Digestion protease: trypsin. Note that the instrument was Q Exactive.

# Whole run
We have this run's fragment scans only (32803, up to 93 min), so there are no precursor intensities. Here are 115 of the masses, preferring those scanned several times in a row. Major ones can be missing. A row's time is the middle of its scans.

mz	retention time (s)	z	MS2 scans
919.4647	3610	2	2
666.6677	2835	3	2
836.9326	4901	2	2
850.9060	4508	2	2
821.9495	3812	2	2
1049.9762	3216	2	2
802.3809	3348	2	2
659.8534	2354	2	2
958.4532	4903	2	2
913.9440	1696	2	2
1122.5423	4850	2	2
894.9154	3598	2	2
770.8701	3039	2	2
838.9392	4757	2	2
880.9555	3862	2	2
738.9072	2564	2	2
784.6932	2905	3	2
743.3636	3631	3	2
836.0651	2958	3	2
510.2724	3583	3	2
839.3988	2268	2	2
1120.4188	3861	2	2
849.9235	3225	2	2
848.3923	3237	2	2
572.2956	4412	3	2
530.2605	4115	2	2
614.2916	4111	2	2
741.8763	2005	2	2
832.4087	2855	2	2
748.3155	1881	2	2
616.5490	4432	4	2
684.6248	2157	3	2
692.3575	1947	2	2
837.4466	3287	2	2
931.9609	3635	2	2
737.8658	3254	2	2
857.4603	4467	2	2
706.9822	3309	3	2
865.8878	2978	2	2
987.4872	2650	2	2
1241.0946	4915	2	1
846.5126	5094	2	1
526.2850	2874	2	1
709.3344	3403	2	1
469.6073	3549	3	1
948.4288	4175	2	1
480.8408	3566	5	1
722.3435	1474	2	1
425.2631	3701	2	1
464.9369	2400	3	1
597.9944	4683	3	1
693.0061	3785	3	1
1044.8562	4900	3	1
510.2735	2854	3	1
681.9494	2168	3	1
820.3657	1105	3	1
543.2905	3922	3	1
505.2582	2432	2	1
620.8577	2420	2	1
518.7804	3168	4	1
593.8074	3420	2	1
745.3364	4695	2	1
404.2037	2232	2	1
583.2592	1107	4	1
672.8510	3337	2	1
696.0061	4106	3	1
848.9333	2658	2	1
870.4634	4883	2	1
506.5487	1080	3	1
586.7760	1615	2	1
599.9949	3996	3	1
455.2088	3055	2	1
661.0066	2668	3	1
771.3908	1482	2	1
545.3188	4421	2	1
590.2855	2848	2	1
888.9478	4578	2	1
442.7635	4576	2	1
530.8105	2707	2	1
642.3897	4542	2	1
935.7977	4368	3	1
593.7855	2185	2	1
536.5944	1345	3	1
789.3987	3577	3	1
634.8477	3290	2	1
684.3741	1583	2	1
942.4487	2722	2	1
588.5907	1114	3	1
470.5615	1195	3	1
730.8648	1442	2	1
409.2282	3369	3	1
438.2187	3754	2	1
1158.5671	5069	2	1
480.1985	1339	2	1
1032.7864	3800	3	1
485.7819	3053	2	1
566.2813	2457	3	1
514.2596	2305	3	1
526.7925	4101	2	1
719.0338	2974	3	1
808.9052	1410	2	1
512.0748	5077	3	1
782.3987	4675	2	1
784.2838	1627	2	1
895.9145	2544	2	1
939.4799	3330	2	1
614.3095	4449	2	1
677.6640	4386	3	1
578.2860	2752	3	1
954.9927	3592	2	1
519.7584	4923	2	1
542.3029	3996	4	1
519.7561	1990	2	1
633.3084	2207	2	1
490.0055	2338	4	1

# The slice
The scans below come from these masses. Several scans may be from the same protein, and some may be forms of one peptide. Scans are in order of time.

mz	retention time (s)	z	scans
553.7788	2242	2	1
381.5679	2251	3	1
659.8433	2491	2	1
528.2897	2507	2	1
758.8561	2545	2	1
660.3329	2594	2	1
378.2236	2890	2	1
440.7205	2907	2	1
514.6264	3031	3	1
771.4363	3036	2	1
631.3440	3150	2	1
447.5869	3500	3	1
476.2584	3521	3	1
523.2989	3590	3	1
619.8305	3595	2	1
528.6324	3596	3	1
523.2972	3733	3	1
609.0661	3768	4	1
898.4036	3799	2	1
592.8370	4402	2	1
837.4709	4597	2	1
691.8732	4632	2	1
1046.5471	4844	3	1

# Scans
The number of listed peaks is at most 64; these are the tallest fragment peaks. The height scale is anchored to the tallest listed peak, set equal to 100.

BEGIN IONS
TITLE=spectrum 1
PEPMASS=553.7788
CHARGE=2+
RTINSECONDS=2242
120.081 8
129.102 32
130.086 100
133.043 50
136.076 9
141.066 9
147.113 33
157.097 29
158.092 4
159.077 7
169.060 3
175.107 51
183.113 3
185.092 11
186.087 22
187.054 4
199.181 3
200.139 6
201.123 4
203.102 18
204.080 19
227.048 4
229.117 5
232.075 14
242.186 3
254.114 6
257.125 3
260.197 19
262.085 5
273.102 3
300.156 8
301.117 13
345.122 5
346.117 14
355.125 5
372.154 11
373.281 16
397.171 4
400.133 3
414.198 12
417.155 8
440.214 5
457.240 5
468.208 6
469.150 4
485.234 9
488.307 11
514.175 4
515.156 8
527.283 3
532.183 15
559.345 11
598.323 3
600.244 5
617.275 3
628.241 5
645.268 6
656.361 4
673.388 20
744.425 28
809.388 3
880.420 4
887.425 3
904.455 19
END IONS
Best match: TTC[+57.0215]ANADLLK (0.99)
Fragment annotation: y1-H2O = 129.102 | y1-NH3 = 130.086 | imm. C(cam) = 133.043 | y1 = 147.113 | int. AN-CO = 158.092 | a2 = 175.107 | b2-H2O = 185.092 | int. AN = 186.087 | int. DL-CO = 201.123 | b2 = 203.102 | int. C[+57.0215]A-CO = 204.080 | int. DL = 229.117 | int. C[+57.0215]A = 232.075 | y2-H2O = 242.186 | int. ANA = 257.125 | y2 = 260.197 | int. TC[+57.0215] = 262.085 | int. ADL = 300.156 | b3-H2O = 345.122 | int. C[+57.0215]AN = 346.117 | int. ANAD = 372.154 | y3 = 373.281 | int. NADL = 414.198 | int. C[+57.0215]ANA = 417.155 | y4 = 488.307 | y5 = 559.345 | y6-NH3 = 656.361 | y6 = 673.388 | y7 = 744.425 | y8-NH3 = 887.425 | y8 = 904.455

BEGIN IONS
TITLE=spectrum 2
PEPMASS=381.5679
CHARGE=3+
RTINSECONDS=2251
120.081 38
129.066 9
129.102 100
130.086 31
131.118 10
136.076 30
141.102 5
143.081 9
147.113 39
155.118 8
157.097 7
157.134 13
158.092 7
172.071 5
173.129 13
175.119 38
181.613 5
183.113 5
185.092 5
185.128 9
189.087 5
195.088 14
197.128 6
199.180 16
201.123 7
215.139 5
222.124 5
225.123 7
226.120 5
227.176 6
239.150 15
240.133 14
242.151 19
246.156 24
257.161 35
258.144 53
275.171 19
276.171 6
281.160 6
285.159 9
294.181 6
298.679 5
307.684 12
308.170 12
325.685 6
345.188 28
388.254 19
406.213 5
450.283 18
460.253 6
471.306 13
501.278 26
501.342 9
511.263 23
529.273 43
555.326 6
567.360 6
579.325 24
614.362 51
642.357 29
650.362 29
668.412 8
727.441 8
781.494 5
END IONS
Best match: STRPSLLIQK (0.99)
Fragment annotation: y1-H2O = 129.102 | y1-NH3 = 130.086 | y1 = 147.113 | b2 = 189.087 | y2-H2O = 257.161 | y2-NH3 = 258.144 | y2 = 275.171 | b3 = 345.188 | y3 = 388.254 | a5 = 501.278 | y4 = 501.342 | b5-H2O = 511.263 | b5 = 529.273 | a6 = 614.362 | b6 = 642.357

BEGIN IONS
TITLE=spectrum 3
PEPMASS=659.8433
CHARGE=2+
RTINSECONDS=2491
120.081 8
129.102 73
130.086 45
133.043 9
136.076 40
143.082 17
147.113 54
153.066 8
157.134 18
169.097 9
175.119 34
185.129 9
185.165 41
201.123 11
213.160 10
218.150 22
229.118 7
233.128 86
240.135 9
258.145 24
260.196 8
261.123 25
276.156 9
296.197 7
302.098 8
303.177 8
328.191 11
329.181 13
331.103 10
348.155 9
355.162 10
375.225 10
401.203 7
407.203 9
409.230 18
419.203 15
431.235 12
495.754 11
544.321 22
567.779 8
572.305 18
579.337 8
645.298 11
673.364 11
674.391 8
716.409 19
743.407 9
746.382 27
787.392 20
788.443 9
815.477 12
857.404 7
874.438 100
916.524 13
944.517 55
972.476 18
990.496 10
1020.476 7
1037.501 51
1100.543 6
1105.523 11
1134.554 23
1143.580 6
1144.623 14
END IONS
Best match: LAPYSNELQQR (0.99)
Fragment annotation: imm. Y = 136.076 | a2 = 157.134 | y1 = 175.119 | b2 = 185.129 | y2 = 303.177 | int. PYS = 348.155 | y3 = 431.235 | y4 = 544.321 | y9^2 = 567.779 | y5 = 673.364 | y7-NH3 = 857.404 | y7 = 874.438 | y8-NH3 = 1020.476 | y8 = 1037.501 | y9 = 1134.554

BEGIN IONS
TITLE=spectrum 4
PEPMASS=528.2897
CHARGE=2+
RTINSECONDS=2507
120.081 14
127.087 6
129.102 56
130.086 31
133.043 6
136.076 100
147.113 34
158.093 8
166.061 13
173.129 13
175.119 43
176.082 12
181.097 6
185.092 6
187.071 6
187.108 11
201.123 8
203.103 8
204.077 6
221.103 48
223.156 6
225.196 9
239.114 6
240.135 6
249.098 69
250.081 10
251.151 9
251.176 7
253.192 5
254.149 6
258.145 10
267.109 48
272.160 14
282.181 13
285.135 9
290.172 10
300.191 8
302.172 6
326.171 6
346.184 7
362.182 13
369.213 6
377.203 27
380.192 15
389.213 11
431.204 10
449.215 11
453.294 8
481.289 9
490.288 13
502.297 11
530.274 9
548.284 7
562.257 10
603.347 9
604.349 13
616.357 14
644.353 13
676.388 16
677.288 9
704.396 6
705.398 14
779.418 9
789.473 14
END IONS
Best match: EHLSVLSE[+14.0157]K (0.90)
Fragment annotation: y1-H2O = 129.102 | y1-NH3 = 130.086 | y1 = 147.113 | a2 = 239.114 | b2-H2O = 249.098 | b2 = 267.109 | y2-H2O = 272.160 | int. LSV-H2O = 282.181 | y2 = 290.172 | int. LSV = 300.191 | b3-H2O = 362.182 | y3 = 377.203 | b3 = 380.192 | b4-H2O = 449.215 | y4 = 490.288 | b5-H2O = 548.284 | y6 = 676.388 | y7 = 789.473

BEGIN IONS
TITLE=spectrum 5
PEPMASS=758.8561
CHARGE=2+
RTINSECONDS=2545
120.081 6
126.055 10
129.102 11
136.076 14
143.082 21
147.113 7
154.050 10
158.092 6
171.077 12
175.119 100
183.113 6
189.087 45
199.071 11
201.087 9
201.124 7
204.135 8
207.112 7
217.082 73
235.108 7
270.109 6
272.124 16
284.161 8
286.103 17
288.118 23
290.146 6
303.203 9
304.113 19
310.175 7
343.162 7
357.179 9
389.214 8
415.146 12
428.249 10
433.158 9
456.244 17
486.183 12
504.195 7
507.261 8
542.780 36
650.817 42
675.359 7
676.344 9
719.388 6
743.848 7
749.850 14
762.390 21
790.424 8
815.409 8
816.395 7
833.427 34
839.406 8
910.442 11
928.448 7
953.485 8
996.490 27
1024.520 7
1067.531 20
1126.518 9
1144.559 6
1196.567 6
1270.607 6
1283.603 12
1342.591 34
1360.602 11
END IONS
Best match: SESEAYASFRVDR (0.98)
Fragment annotation: imm. F = 120.081 | imm. Y = 136.076 | y1-NH3 = 158.092 | y1 = 175.119 | a2 = 189.087 | b2-H2O = 199.071 | int. EA = 201.087 | int. AY-CO = 207.112 | b2 = 217.082 | int. AY = 235.108 | int. SEA-H2O = 270.109 | b3-H2O = 286.103 | int. SEA = 288.118 | y2 = 290.146 | b3 = 304.113 | y3 = 389.214 | b4-H2O = 415.146 | b4 = 433.158 | b5-H2O = 486.183 | b5 = 504.195 | y8^2 = 507.261 | y9^2 = 542.780 | y11^2 = 650.817 | y5-NH3 = 675.359 | precursor-H2O^2 = 749.850 | y6-NH3 = 762.390 | y7-NH3 = 833.427 | y8-NH3 = 996.490 | y9-NH3 = 1067.531 | y10-NH3 = 1196.567 | y11-NH3 = 1283.603 | b12 = 1342.591

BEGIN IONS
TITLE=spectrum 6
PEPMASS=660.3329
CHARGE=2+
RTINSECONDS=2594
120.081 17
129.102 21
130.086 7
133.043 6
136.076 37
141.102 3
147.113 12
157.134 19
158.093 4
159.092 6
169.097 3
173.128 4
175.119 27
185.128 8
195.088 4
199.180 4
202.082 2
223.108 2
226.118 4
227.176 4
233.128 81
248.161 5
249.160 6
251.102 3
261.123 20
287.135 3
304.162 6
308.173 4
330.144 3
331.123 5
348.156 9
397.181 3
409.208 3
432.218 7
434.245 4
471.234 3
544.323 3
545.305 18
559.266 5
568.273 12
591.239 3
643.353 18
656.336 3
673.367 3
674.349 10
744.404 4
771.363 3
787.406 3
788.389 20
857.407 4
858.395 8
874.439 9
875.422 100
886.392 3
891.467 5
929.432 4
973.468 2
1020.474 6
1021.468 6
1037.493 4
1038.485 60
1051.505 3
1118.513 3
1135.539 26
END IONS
Relative to scan 3, the neutral mass is about 0.98 Da heavier. The peaks in common include that scan's b2 and y1. Shifted by that mass: scan 3's y2 to 304.162, y3 to 432.218, y4 to 545.305, y5 to 674.349, y7 to 875.422.
Best match: LAPYSNELQQ[+0.9840]R (0.99)
Fragment annotation: imm. Y = 136.076 | int. AP-CO = 141.102 | a2 = 157.134 | y1-NH3 = 158.093 | int. AP = 169.097 | y1 = 175.119 | b2 = 185.128 | int. SN = 202.082 | int. YS-CO = 223.108 | int. PY-CO = 233.128 | int. YS = 251.102 | int. PY = 261.123 | y2-NH3 = 287.135 | y2 = 304.162 | int. PYS-H2O = 330.144 | int. SNE = 331.123 | int. PYS = 348.156 | y3 = 432.218 | y4 = 545.305 | y9-H2O^2 = 559.266 | y9^2 = 568.273 | int. PYSNE = 591.239 | y5-H2O = 656.336 | y5 = 674.349 | y6-NH3 = 771.363 | y6 = 788.389 | y7-H2O = 857.407 | y7-NH3 = 858.395 | y7 = 875.422 | y8-H2O = 1020.474 | y8-NH3 = 1021.468 | y8 = 1038.485 | y9-NH3 = 1118.513 | y9 = 1135.539

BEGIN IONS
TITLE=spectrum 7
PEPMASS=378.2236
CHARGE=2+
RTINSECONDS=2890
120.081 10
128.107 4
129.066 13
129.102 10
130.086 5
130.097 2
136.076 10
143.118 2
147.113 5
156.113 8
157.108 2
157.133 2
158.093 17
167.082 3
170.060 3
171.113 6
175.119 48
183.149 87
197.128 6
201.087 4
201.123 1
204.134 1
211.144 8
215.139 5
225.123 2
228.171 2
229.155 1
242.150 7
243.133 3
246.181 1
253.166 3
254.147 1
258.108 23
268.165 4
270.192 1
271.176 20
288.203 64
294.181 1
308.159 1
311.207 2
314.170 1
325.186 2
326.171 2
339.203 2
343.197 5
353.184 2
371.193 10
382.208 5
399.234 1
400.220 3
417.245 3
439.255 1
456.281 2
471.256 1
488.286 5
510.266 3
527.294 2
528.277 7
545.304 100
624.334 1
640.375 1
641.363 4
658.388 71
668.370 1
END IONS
Best match: PLGAELR (0.99)
Fragment annotation: int. GA = 129.066 | int. LG-CO = 143.118 | y1-H2O = 157.108 | y1-NH3 = 158.093 | int. LG = 171.113 | y1 = 175.119 | a2 = 183.149 | int. AE = 201.087 | b2 = 211.144 | int. EL-CO = 215.139 | int. EL-H2O = 225.123 | int. LGA = 242.150 | int. EL = 243.133 | int. GAE = 258.108 | b3 = 268.165 | y2-H2O = 270.192 | y2-NH3 = 271.176 | y2 = 288.203 | a4 = 311.207 | int. AEL = 314.170 | b4 = 339.203 | int. LGAE = 371.193 | y3-H2O = 399.234 | y3-NH3 = 400.220 | y3 = 417.245 | y4-NH3 = 471.256 | y4 = 488.286 | y5-H2O = 527.294 | y5-NH3 = 528.277 | y5 = 545.304 | y6-H2O = 640.375 | y6-NH3 = 641.363 | y6 = 658.388

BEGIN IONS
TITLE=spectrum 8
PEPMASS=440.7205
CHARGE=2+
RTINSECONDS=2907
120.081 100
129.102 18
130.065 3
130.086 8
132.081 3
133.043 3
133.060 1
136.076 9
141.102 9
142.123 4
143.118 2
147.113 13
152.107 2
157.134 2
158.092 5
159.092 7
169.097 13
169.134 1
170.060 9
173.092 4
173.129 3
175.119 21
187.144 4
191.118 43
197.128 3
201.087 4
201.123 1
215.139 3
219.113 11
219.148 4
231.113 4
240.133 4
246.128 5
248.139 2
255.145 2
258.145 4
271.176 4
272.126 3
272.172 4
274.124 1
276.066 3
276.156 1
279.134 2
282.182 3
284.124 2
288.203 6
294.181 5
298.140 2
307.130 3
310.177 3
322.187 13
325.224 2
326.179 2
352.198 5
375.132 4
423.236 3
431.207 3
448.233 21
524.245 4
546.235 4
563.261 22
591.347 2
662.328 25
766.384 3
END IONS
Best match: AFVDC[+57.0215]LR (0.99)
Fragment annotation: imm. F = 120.081 | imm. C(cam) = 133.043 | y1-NH3 = 158.092 | y1 = 175.119 | a2 = 191.118 | b2 = 219.113 | int. C[+57.0215]L-CO = 246.128 | y2-NH3 = 271.176 | int. C[+57.0215]L = 274.124 | int. DC[+57.0215] = 276.066 | y2 = 288.203 | int. VDC[+57.0215] = 375.132 | y3-NH3 = 431.207 | y3 = 448.233 | y4-NH3 = 546.235 | y4 = 563.261 | y5 = 662.328

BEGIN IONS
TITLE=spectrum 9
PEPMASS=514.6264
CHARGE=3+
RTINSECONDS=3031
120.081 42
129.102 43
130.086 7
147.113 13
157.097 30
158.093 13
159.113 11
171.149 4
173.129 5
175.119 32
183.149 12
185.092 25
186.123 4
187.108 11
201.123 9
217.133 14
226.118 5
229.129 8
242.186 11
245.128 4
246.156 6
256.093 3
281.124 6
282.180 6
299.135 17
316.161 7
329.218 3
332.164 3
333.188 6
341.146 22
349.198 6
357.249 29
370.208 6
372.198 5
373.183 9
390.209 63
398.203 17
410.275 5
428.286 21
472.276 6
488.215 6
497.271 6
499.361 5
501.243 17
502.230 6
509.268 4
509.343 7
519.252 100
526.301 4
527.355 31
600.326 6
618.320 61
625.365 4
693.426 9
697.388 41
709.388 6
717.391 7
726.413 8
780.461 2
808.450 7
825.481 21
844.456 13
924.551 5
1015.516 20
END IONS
Best match: VSLKVPSNVVEGSAR (0.99)
Fragment annotation: int. PS-CO = 157.097 | y1-NH3 = 158.093 | a2 = 159.113 | int. SL-CO = 173.129 | y1 = 175.119 | int. PS = 185.092 | b2 = 187.108 | int. SL = 201.123 | y2-NH3 = 229.129 | int. LK = 242.186 | y2 = 246.156 | int. PSN-H2O = 281.124 | b3-H2O = 282.180 | int. PSN = 299.135 | y3-NH3 = 316.161 | int. SLK = 329.218 | y3 = 333.188 | y4-H2O = 372.198 | y4-NH3 = 373.183 | y4 = 390.209 | int. VPSN = 398.203 | b4-H2O = 410.275 | b4 = 428.286 | int. PSNVV = 497.271 | a5 = 499.361 | y5-H2O = 501.243 | y5-NH3 = 502.230 | b5-H2O = 509.343 | y5 = 519.252 | b5 = 527.355 | y6 = 618.320 | b7-H2O = 693.426 | y7 = 717.391 | b8-NH3 = 808.450 | b8 = 825.481 | b9 = 924.551 | y10 = 1015.516

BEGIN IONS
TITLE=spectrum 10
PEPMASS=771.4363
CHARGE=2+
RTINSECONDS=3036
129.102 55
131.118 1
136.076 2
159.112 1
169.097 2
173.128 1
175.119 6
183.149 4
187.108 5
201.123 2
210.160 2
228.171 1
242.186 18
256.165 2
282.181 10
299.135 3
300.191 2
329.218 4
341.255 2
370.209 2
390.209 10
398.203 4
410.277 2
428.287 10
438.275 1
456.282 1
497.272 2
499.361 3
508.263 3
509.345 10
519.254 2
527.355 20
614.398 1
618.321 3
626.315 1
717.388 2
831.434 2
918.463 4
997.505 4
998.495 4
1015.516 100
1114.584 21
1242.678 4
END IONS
The same neutral mass as scan 9, at another charge and at about the same time. Shared peaks include scan 9's b4, b5, y1, y4, y5, y6, y7 and y10.
Best match: VSLKVPSNVVEGSAR (0.99)
Fragment annotation: a2 = 159.112 | b2-H2O = 169.097 | int. SL-CO = 173.128 | y1 = 175.119 | b2 = 187.108 | int. SL = 201.123 | int. KV = 228.171 | int. LK = 242.186 | b3-H2O = 282.181 | int. PSN = 299.135 | b3 = 300.191 | int. SLK = 329.218 | int. LKV = 341.255 | y4 = 390.209 | int. VPSN = 398.203 | b4-H2O = 410.277 | b4 = 428.287 | int. PSNVV = 497.272 | a5 = 499.361 | y10^2 = 508.263 | b5-H2O = 509.345 | y5 = 519.254 | b5 = 527.355 | y6 = 618.321 | int. PSNVVE = 626.315 | y7 = 717.388 | y8 = 831.434 | y9 = 918.463 | y10-H2O = 997.505 | y10-NH3 = 998.495 | y10 = 1015.516 | y11 = 1114.584 | y12 = 1242.678

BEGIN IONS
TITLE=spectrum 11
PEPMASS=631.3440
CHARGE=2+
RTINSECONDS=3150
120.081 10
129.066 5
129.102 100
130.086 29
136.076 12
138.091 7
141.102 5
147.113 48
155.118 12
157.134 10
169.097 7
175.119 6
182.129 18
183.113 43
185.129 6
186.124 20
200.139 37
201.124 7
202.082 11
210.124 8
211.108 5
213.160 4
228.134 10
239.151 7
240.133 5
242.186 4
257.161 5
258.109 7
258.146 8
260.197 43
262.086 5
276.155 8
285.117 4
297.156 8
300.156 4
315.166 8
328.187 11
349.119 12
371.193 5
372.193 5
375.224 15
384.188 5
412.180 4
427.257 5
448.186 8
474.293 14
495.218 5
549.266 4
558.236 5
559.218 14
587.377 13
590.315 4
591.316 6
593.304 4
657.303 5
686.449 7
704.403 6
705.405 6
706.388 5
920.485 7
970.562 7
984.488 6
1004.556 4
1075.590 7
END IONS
Best match: QVSNM[+15.9949]VIVDIK (0.99)
Fragment annotation: y1-H2O = 129.102 | y1-NH3 = 130.086 | y1 = 147.113 | a2 = 200.139 | b2-H2O = 210.124 | b2-NH3 = 211.108 | b2 = 228.134 | y2-H2O = 242.186 | y2 = 260.197 | b3-H2O = 297.156 | b3 = 315.166 | int. IVD = 328.187 | int. SNM[+15.9949] = 349.119 | y3 = 375.224 | b4-NH3 = 412.180 | int. VIVD = 427.257 | int. VSNM[+15.9949] = 448.186 | y4 = 474.293 | b5-H2O = 558.236 | b5-NH3 = 559.218 | y5 = 587.377 | b6-H2O = 657.303 | y6 = 686.449 | y9-CH4SO = 970.562 | b9-H2O = 984.488

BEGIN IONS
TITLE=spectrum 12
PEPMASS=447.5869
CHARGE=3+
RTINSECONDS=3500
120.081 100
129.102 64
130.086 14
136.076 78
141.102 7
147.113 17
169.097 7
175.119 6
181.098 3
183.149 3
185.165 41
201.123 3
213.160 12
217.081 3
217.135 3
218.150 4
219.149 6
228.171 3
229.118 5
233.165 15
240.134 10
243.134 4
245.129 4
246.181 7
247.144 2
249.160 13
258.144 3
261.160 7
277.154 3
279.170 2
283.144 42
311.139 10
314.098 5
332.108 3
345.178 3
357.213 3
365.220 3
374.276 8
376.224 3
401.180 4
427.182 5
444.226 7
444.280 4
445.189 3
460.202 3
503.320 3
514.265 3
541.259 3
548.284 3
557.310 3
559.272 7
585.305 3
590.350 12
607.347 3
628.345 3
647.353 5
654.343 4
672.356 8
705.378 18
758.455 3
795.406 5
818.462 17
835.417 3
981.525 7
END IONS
Best match: VLFYLDSEKVK (0.99)
Fragment annotation: imm. F = 120.081 | y1-H2O = 129.102 | y1-NH3 = 130.086 | imm. Y = 136.076 | y1 = 147.113 | a2 = 185.165 | int. LD-CO = 201.123 | b2 = 213.160 | int. SE = 217.081 | y2-H2O = 228.171 | int. LD = 229.118 | int. LF-CO = 233.165 | int. EK-H2O = 240.134 | y2 = 246.181 | int. YL-CO = 249.160 | int. EK = 258.144 | int. LF = 261.160 | int. YL = 277.154 | int. FY-CO = 283.144 | int. FY = 311.139 | int. DSE-H2O = 314.098 | int. DSE = 332.108 | int. SEK = 345.178 | int. EKV = 357.213 | y3 = 374.276 | int. DSEK = 460.202 | y4 = 503.320 | y5 = 590.350 | y6 = 705.378 | y7 = 818.462 | y8 = 981.525

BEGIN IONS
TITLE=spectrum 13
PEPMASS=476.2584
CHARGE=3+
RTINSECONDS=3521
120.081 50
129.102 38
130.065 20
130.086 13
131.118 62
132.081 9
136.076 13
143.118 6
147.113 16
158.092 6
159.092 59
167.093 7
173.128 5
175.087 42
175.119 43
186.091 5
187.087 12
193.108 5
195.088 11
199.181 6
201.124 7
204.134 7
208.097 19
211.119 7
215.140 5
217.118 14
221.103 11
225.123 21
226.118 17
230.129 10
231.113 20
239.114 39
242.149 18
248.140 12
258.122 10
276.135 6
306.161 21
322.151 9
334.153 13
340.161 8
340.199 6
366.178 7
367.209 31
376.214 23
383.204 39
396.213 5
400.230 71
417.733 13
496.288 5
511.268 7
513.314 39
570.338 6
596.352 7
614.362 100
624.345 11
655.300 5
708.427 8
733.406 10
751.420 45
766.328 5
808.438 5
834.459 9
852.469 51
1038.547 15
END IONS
Best match: LQFWTHTLPQR (0.99)
Fragment annotation: imm. F = 120.081 | y1-NH3 = 158.092 | imm. W = 159.092 | y1 = 175.119 | int. TH-CO = 211.119 | int. TL = 215.140 | int. TH-H2O = 221.103 | b2-NH3 = 225.123 | int. PQ = 226.118 | int. TH = 239.114 | b2 = 242.149 | int. QF-CO = 248.140 | int. QF = 276.135 | int. FW-CO = 306.161 | int. THT-H2O = 322.151 | int. FW = 334.153 | int. THT = 340.161 | y6-H2O^2 = 367.209 | y6^2 = 376.214 | y3-NH3 = 383.204 | y3 = 400.230 | y7-H2O^2 = 417.733 | y4-NH3 = 496.288 | y8-NH3^2 = 511.268 | y4 = 513.314 | y5-H2O = 596.352 | y5 = 614.362 | y6-H2O = 733.406 | y6 = 751.420 | y7-H2O = 834.459 | y7 = 852.469 | y8 = 1038.547

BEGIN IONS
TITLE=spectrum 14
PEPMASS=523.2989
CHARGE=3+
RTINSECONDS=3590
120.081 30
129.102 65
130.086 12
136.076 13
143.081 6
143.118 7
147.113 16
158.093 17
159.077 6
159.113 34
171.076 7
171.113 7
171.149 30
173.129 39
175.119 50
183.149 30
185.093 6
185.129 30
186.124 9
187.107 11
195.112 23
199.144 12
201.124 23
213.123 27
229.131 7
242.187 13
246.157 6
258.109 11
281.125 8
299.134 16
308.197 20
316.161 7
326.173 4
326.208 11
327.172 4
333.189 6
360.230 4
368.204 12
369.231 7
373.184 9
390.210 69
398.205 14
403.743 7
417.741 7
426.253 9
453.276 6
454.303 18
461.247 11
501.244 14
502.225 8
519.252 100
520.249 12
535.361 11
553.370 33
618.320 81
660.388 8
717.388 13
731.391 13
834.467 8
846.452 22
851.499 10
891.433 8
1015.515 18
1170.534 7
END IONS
Relative to scan 10, this peptide measures about 26.02 Da heavier. The peaks in common include scan 10's y1, y4, y5, y6, y7 and y10. Shifted by that mass: that scan's b2 to 213.123, b3 to 326.208, b4 to 454.303, b5 to 553.370.
Best match: [+26.0157]-VSLKVPSNVVEGSAR (0.90)
Fragment annotation: y1-NH3 = 158.093 | int. SA = 159.077 | int. VV-CO = 171.149 | int. SL-CO = 173.129 | y1 = 175.119 | int. PS = 185.093 | a2 = 185.129 | b2-H2O = 195.112 | int. VV = 199.144 | int. SL = 201.124 | b2 = 213.123 | y2-NH3 = 229.131 | int. LK = 242.187 | y2 = 246.157 | int. PSN-H2O = 281.125 | int. PSN = 299.134 | b3-H2O = 308.197 | y3-NH3 = 316.161 | b3 = 326.208 | y3 = 333.189 | b7-H2O^2 = 360.230 | b7^2 = 369.231 | y4-NH3 = 373.184 | y4 = 390.210 | int. VPSN = 398.205 | b8-NH3^2 = 417.741 | b8^2 = 426.253 | b4 = 454.303 | y5-H2O = 501.244 | y5-NH3 = 502.225 | y5 = 519.252 | b5-H2O = 535.361 | b5 = 553.370 | y6 = 618.320 | y7 = 717.388 | b8-NH3 = 834.467 | b8 = 851.499 | y10 = 1015.515

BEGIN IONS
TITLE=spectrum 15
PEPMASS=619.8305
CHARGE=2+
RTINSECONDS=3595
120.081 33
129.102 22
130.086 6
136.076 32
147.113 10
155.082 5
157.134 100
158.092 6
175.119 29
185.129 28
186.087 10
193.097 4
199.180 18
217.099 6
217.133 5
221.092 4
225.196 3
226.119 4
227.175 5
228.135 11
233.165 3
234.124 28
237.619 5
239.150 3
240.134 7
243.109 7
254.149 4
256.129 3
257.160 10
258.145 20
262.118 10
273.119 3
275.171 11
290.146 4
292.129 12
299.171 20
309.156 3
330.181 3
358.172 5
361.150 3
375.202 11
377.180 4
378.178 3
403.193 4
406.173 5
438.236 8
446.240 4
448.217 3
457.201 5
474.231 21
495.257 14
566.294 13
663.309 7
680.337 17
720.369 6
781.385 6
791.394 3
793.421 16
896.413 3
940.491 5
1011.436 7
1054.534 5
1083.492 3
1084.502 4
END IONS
Best match: AINFLNAGYQK (0.99)
Fragment annotation: imm. F = 120.081 | y1-H2O = 129.102 | y1-NH3 = 130.086 | imm. Y = 136.076 | y1 = 147.113 | a2 = 157.134 | int. NA-CO = 158.092 | b2 = 185.129 | int. NA = 186.087 | int. GY-CO = 193.097 | int. GY = 221.092 | int. IN = 228.135 | int. NF-CO = 234.124 | int. NAG = 243.109 | y2-H2O = 257.160 | y2-NH3 = 258.145 | int. NF = 262.118 | y2 = 275.171 | int. YQ = 292.129 | b3 = 299.171 | int. INF = 375.202 | int. NAGY = 406.173 | y3 = 438.236 | b4 = 446.240 | y4 = 495.257 | y5 = 566.294 | y6-NH3 = 663.309 | y6 = 680.337 | y7 = 793.421 | y8 = 940.491 | y9 = 1054.534

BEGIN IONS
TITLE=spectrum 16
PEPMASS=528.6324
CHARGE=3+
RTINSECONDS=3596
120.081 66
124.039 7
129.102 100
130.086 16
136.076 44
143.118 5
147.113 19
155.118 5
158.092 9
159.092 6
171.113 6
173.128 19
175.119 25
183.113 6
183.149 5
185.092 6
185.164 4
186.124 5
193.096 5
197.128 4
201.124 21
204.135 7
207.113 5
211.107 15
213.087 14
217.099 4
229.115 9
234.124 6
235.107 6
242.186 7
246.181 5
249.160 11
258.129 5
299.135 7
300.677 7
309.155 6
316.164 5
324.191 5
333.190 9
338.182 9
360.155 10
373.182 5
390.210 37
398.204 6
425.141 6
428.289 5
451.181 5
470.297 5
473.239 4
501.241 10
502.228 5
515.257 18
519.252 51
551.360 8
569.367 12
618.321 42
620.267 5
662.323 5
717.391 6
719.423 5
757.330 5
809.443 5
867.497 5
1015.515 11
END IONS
Relative to scan 10, this peptide measures about 42.02 Da heavier. The peaks in common include that scan's y1, y4, y5, y6, y7 and y10. Moved by the same mass: that scan's b4 to 470.297, b5 to 569.367.
Best match: [+42.0106]-VSLKVPSNVVEGSAR (0.85)
Fragment annotation: y1-NH3 = 158.092 | y1 = 175.119 | a2 = 201.124 | b2-H2O = 211.107 | b2 = 229.115 | int. PSN = 299.135 | y3-NH3 = 316.164 | b3-H2O = 324.191 | y3 = 333.190 | y4-NH3 = 373.182 | y4 = 390.210 | int. VPSN = 398.204 | int. SLKV = 428.289 | b4 = 470.297 | y5-H2O = 501.241 | y5-NH3 = 502.228 | y5 = 519.252 | b5-H2O = 551.360 | b5 = 569.367 | y6 = 618.321 | y7 = 717.391 | b8 = 867.497 | y10 = 1015.515

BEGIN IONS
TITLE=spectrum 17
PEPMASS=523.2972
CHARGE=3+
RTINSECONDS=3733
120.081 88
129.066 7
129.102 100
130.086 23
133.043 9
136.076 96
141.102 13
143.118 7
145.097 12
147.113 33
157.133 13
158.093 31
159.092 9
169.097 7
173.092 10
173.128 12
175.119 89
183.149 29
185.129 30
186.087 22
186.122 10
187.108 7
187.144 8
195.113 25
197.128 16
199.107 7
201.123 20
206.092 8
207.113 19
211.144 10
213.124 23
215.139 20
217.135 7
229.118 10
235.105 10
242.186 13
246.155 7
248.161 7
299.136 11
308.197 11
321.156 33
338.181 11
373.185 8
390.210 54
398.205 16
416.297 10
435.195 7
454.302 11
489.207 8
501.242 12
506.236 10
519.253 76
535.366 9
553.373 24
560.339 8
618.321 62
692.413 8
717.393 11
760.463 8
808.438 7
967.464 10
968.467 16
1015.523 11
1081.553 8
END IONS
The same precursor as scan 14, but 2 min later. Recurring here: that scan's b5, y1, y2, y4, y5, y6, y7 and y10.
Best match: [+26.0157]-VSLKVPSNVVEGSAR (0.85)
Fragment annotation: y1-NH3 = 158.093 | y1 = 175.119 | a2 = 185.129 | b2-H2O = 195.113 | b2 = 213.124 | y2 = 246.155 | int. PSN = 299.136 | b3-H2O = 308.197 | y4-NH3 = 373.185 | y4 = 390.210 | int. VPSN = 398.205 | b4 = 454.302 | y5-H2O = 501.242 | y5 = 519.253 | b5-H2O = 535.366 | b5 = 553.373 | y6 = 618.321 | y7 = 717.393 | y10 = 1015.523

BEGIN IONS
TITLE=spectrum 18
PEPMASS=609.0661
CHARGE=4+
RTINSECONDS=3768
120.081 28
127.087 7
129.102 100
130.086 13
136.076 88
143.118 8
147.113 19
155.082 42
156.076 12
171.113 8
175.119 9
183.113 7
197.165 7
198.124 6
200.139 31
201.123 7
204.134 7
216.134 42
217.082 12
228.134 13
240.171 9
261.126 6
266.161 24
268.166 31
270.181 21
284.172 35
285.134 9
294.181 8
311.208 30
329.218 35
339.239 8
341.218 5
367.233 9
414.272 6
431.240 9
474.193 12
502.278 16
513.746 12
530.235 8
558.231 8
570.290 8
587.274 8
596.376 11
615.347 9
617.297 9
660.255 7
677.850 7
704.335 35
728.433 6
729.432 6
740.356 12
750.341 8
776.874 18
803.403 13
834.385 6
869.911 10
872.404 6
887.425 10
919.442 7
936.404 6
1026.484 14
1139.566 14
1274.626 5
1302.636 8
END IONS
Best match: SKLPGIVADSRDDLYVSDAFHK (0.99)
Fragment annotation: imm. F = 120.081 | int. PG-CO = 127.087 | y1-H2O = 129.102 | y1-NH3 = 130.086 | imm. Y = 136.076 | int. GI-CO = 143.118 | y1 = 147.113 | int. PG = 155.082 | int. GI = 171.113 | b2-H2O = 198.124 | b2 = 216.134 | y2-H2O = 266.161 | int. LPG = 268.166 | int. GIV = 270.181 | y2 = 284.172 | int. FH = 285.134 | b3-H2O = 311.208 | b3 = 329.218 | int. KLP = 339.239 | int. GIVA = 341.218 | int. PGIV = 367.233 | y3 = 431.240 | int. DSRD = 474.193 | y4 = 502.278 | b6 = 596.376 | b13^2 = 677.850 | y6 = 704.335 | y13^2 = 776.874 | y7 = 803.403 | y14^2 = 834.385 | y15^2 = 869.911 | y16^2 = 919.442

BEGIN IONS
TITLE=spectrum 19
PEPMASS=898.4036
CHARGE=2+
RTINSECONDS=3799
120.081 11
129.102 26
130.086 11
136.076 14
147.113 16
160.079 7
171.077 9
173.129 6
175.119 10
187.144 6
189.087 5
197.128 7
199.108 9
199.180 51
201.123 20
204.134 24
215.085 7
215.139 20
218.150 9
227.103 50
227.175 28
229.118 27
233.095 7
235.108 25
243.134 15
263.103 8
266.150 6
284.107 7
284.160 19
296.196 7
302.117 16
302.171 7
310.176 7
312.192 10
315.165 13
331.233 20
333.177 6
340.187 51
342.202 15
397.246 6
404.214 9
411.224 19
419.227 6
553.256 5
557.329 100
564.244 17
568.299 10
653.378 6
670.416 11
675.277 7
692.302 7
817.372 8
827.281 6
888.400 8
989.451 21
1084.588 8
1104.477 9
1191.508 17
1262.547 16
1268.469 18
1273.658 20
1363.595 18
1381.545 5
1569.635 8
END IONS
Best match: MTSLTASDTATYFC[+57.0215]AR (0.99)
Fragment annotation: imm. F = 120.081 | imm. Y = 136.076 | y1 = 175.119 | b2-H2O = 215.085 | b2 = 233.095 | b3-H2O = 302.117 | y4 = 553.256 | y6 = 817.372 | y7 = 888.400 | y8 = 989.451 | y9 = 1104.477 | y10 = 1191.508 | y11 = 1262.547 | y12 = 1363.595

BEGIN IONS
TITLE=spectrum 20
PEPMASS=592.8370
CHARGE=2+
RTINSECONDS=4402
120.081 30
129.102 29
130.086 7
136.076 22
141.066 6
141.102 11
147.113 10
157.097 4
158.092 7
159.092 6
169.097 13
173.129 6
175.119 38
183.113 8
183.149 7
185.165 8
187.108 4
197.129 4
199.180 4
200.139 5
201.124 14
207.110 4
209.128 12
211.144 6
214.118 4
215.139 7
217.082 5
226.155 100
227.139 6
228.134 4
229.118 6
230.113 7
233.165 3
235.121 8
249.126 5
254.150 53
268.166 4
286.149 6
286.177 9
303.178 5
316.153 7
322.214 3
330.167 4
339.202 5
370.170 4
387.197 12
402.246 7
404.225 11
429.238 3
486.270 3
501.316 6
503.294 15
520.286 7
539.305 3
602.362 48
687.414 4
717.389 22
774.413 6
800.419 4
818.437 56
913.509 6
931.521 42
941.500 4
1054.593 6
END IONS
Best match: [+26.0157]-NLLTDVVTQR (0.90)
Fragment annotation: b1 = 141.066 | y1-NH3 = 158.092 | int. VT-CO = 173.129 | y1 = 175.119 | int. VT-H2O = 183.113 | int. LT-H2O = 197.129 | int. VT = 201.124 | int. LT = 215.139 | int. TD = 217.082 | a2 = 226.155 | int. TQ = 230.113 | b2 = 254.150 | y2-NH3 = 286.149 | y2 = 303.178 | int. TDV = 316.153 | int. LTD = 330.167 | y3-NH3 = 387.197 | y3 = 404.225 | int. LTDV = 429.238 | y4-NH3 = 486.270 | y4 = 503.294 | y5 = 602.362 | y6 = 717.389 | y7-H2O = 800.419 | y7 = 818.437 | y8-H2O = 913.509 | y8 = 931.521

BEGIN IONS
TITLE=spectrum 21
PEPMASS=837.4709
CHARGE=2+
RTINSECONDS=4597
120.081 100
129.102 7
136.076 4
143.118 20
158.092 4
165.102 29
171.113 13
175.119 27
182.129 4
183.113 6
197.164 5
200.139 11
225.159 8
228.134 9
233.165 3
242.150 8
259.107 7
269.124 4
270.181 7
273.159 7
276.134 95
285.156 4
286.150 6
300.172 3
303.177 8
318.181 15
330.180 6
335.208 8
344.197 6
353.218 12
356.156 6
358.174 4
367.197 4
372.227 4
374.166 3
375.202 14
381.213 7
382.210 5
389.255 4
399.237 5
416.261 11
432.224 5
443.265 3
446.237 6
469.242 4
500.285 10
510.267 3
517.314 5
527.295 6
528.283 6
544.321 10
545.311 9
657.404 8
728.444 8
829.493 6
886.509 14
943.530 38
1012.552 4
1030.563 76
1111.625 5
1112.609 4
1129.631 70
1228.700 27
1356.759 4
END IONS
Best match: GIFQVVSGGTALQLQR (0.99)
Fragment annotation: imm. F = 120.081 | a2 = 143.118 | y1-NH3 = 158.092 | b2 = 171.113 | y1 = 175.119 | int. QV-CO = 200.139 | int. QV = 228.134 | int. LQ = 242.150 | int. FQ = 276.134 | y2-NH3 = 286.150 | b3-H2O = 300.172 | y2 = 303.177 | b3 = 318.181 | int. FQV = 375.202 | y3-NH3 = 399.237 | y3 = 416.261 | b4 = 446.237 | a5 = 517.314 | b5-H2O = 527.295 | b5-NH3 = 528.283 | y4 = 544.321 | b5 = 545.311 | y5 = 657.404 | y6 = 728.444 | y7 = 829.493 | y8 = 886.509 | y9 = 943.530 | y10-H2O = 1012.552 | y10 = 1030.563 | y11-H2O = 1111.625 | b12-H2O = 1112.609 | y11 = 1129.631 | y12 = 1228.700 | y13 = 1356.759

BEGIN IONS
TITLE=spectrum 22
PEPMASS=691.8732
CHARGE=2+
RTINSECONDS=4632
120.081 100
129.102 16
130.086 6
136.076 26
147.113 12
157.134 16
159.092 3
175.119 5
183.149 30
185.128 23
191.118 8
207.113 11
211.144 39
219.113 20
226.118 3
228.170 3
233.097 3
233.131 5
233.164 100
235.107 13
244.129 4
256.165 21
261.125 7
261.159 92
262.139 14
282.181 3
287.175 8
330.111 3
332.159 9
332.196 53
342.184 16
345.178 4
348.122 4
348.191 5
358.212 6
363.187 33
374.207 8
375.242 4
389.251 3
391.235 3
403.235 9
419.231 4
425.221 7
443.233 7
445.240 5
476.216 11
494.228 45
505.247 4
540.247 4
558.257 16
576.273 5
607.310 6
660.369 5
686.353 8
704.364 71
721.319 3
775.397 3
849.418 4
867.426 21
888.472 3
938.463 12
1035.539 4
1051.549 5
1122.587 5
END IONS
Best match: IFALAYPIMTDK (0.99)
Fragment annotation: imm. F = 120.081 | y1-H2O = 129.102 | y1-NH3 = 130.086 | imm. Y = 136.076 | y1 = 147.113 | int. AL-CO = 157.134 | int. PI-CO = 183.149 | int. AL = 185.128 | int. FA-CO = 191.118 | int. AY-CO = 207.113 | int. PI = 211.144 | int. FA = 219.113 | int. MT = 233.097 | a2 = 233.164 | int. AY = 235.107 | y2-H2O = 244.129 | int. ALA = 256.165 | int. YP = 261.125 | b2 = 261.159 | y2 = 262.139 | int. MTD-H2O = 330.111 | int. AYP = 332.159 | b3 = 332.196 | int. PIM = 342.184 | y3-H2O = 345.178 | int. MTD = 348.122 | int. LAY = 348.191 | y3 = 363.187 | int. YPI = 374.207 | int. FALA = 403.235 | int. ALAY = 419.231 | int. PIMT = 443.233 | y4-H2O = 476.216 | y4 = 494.228 | int. YPIM = 505.247 | int. PIMTD = 558.257 | y5 = 607.310 | y6-H2O = 686.353 | y6 = 704.364 | y7-H2O = 849.418 | y7 = 867.426 | y8 = 938.463 | y9 = 1051.549 | y10 = 1122.587

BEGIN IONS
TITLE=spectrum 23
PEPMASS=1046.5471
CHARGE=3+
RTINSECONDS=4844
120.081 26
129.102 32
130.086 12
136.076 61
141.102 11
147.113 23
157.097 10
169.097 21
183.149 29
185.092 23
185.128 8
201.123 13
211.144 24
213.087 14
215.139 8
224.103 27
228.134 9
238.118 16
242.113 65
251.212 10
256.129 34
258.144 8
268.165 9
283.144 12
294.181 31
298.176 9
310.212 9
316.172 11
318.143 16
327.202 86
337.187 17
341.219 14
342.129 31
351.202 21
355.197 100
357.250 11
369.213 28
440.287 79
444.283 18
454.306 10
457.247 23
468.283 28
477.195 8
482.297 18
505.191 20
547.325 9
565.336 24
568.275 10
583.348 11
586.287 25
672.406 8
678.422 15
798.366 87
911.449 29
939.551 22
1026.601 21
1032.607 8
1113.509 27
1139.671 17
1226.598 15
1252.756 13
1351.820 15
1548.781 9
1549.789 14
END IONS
Best match: LPSGLPASLLTLYLDN[+0.9840]NKISDIPDEYFK (0.45); else LPSGLPASLLTLYLDNN[+0.9840]KISDIPDEYFK (0.40)
Fragment annotation (top candidate): imm. F = 120.081 | y1-H2O = 129.102 | y1-NH3 = 130.086 | imm. Y = 136.076 | int. PA-CO = 141.102 | y1 = 147.113 | int. PS-CO = 157.097 | int. PA = 169.097 | a2 = 183.149 | int. PS = 185.092 | int. SL = 201.123 | b2 = 211.144 | int. PD = 213.087 | int. LT = 215.139 | int. PSG-H2O = 224.103 | int. PAS-H2O = 238.118 | int. PSG = 242.113 | int. PAS = 256.129 | int. SGL = 258.144 | int. GLP = 268.165 | y2 = 294.181 | b3 = 298.176 | a4 = 327.202 | b4-H2O = 337.187 | int. PDE = 342.129 | b4 = 355.197 | int. LPAS = 369.213 | a5 = 440.287 | y3 = 457.247 | b5 = 468.283 | int. PASLL = 482.297 | int. PDEY = 505.191 | b6-H2O = 547.325 | b6 = 565.336 | y4-H2O = 568.275 | int. PASLLT = 583.348 | y4 = 586.287 | y6 = 798.366 | y7 = 911.449 | b11-H2O = 1032.607 | y9 = 1113.509 | y10 = 1226.598

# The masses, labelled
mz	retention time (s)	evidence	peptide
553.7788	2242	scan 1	TTC[+57.0215]ANADLLK
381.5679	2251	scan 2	STRPSLLIQK
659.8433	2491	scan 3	LAPYSNELQQR
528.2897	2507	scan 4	EHLSVLSE[+14.0157]K
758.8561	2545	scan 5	SESEAYASFRVDR
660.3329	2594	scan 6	LAPYSNELQQ[+0.9840]R
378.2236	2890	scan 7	PLGAELR
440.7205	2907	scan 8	AFVDC[+57.0215]LR
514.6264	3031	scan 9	VSLKVPSNVVEGSAR
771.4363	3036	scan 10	VSLKVPSNVVEGSAR
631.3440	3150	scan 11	QVSNM[+15.9949]VIVDIK
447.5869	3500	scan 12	VLFYLDSEKVK
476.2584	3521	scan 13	LQFWTHTLPQR
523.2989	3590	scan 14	[+26.0157]-VSLKVPSNVVEGSAR
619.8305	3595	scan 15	AINFLNAGYQK
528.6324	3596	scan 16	[+42.0106]-VSLKVPSNVVEGSAR
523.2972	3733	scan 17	[+26.0157]-VSLKVPSNVVEGSAR
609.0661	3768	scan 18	SKLPGIVADSRDDLYVSDAFHK
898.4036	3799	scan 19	MTSLTASDTATYFC[+57.0215]AR
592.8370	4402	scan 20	[+26.0157]-NLLTDVVTQR
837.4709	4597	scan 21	GIFQVVSGGTALQLQR
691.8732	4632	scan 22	IFALAYPIMTDK
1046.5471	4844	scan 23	LPSGLPASLLTLYLDN[+0.9840]NKISDIPDEYFK (uncertain)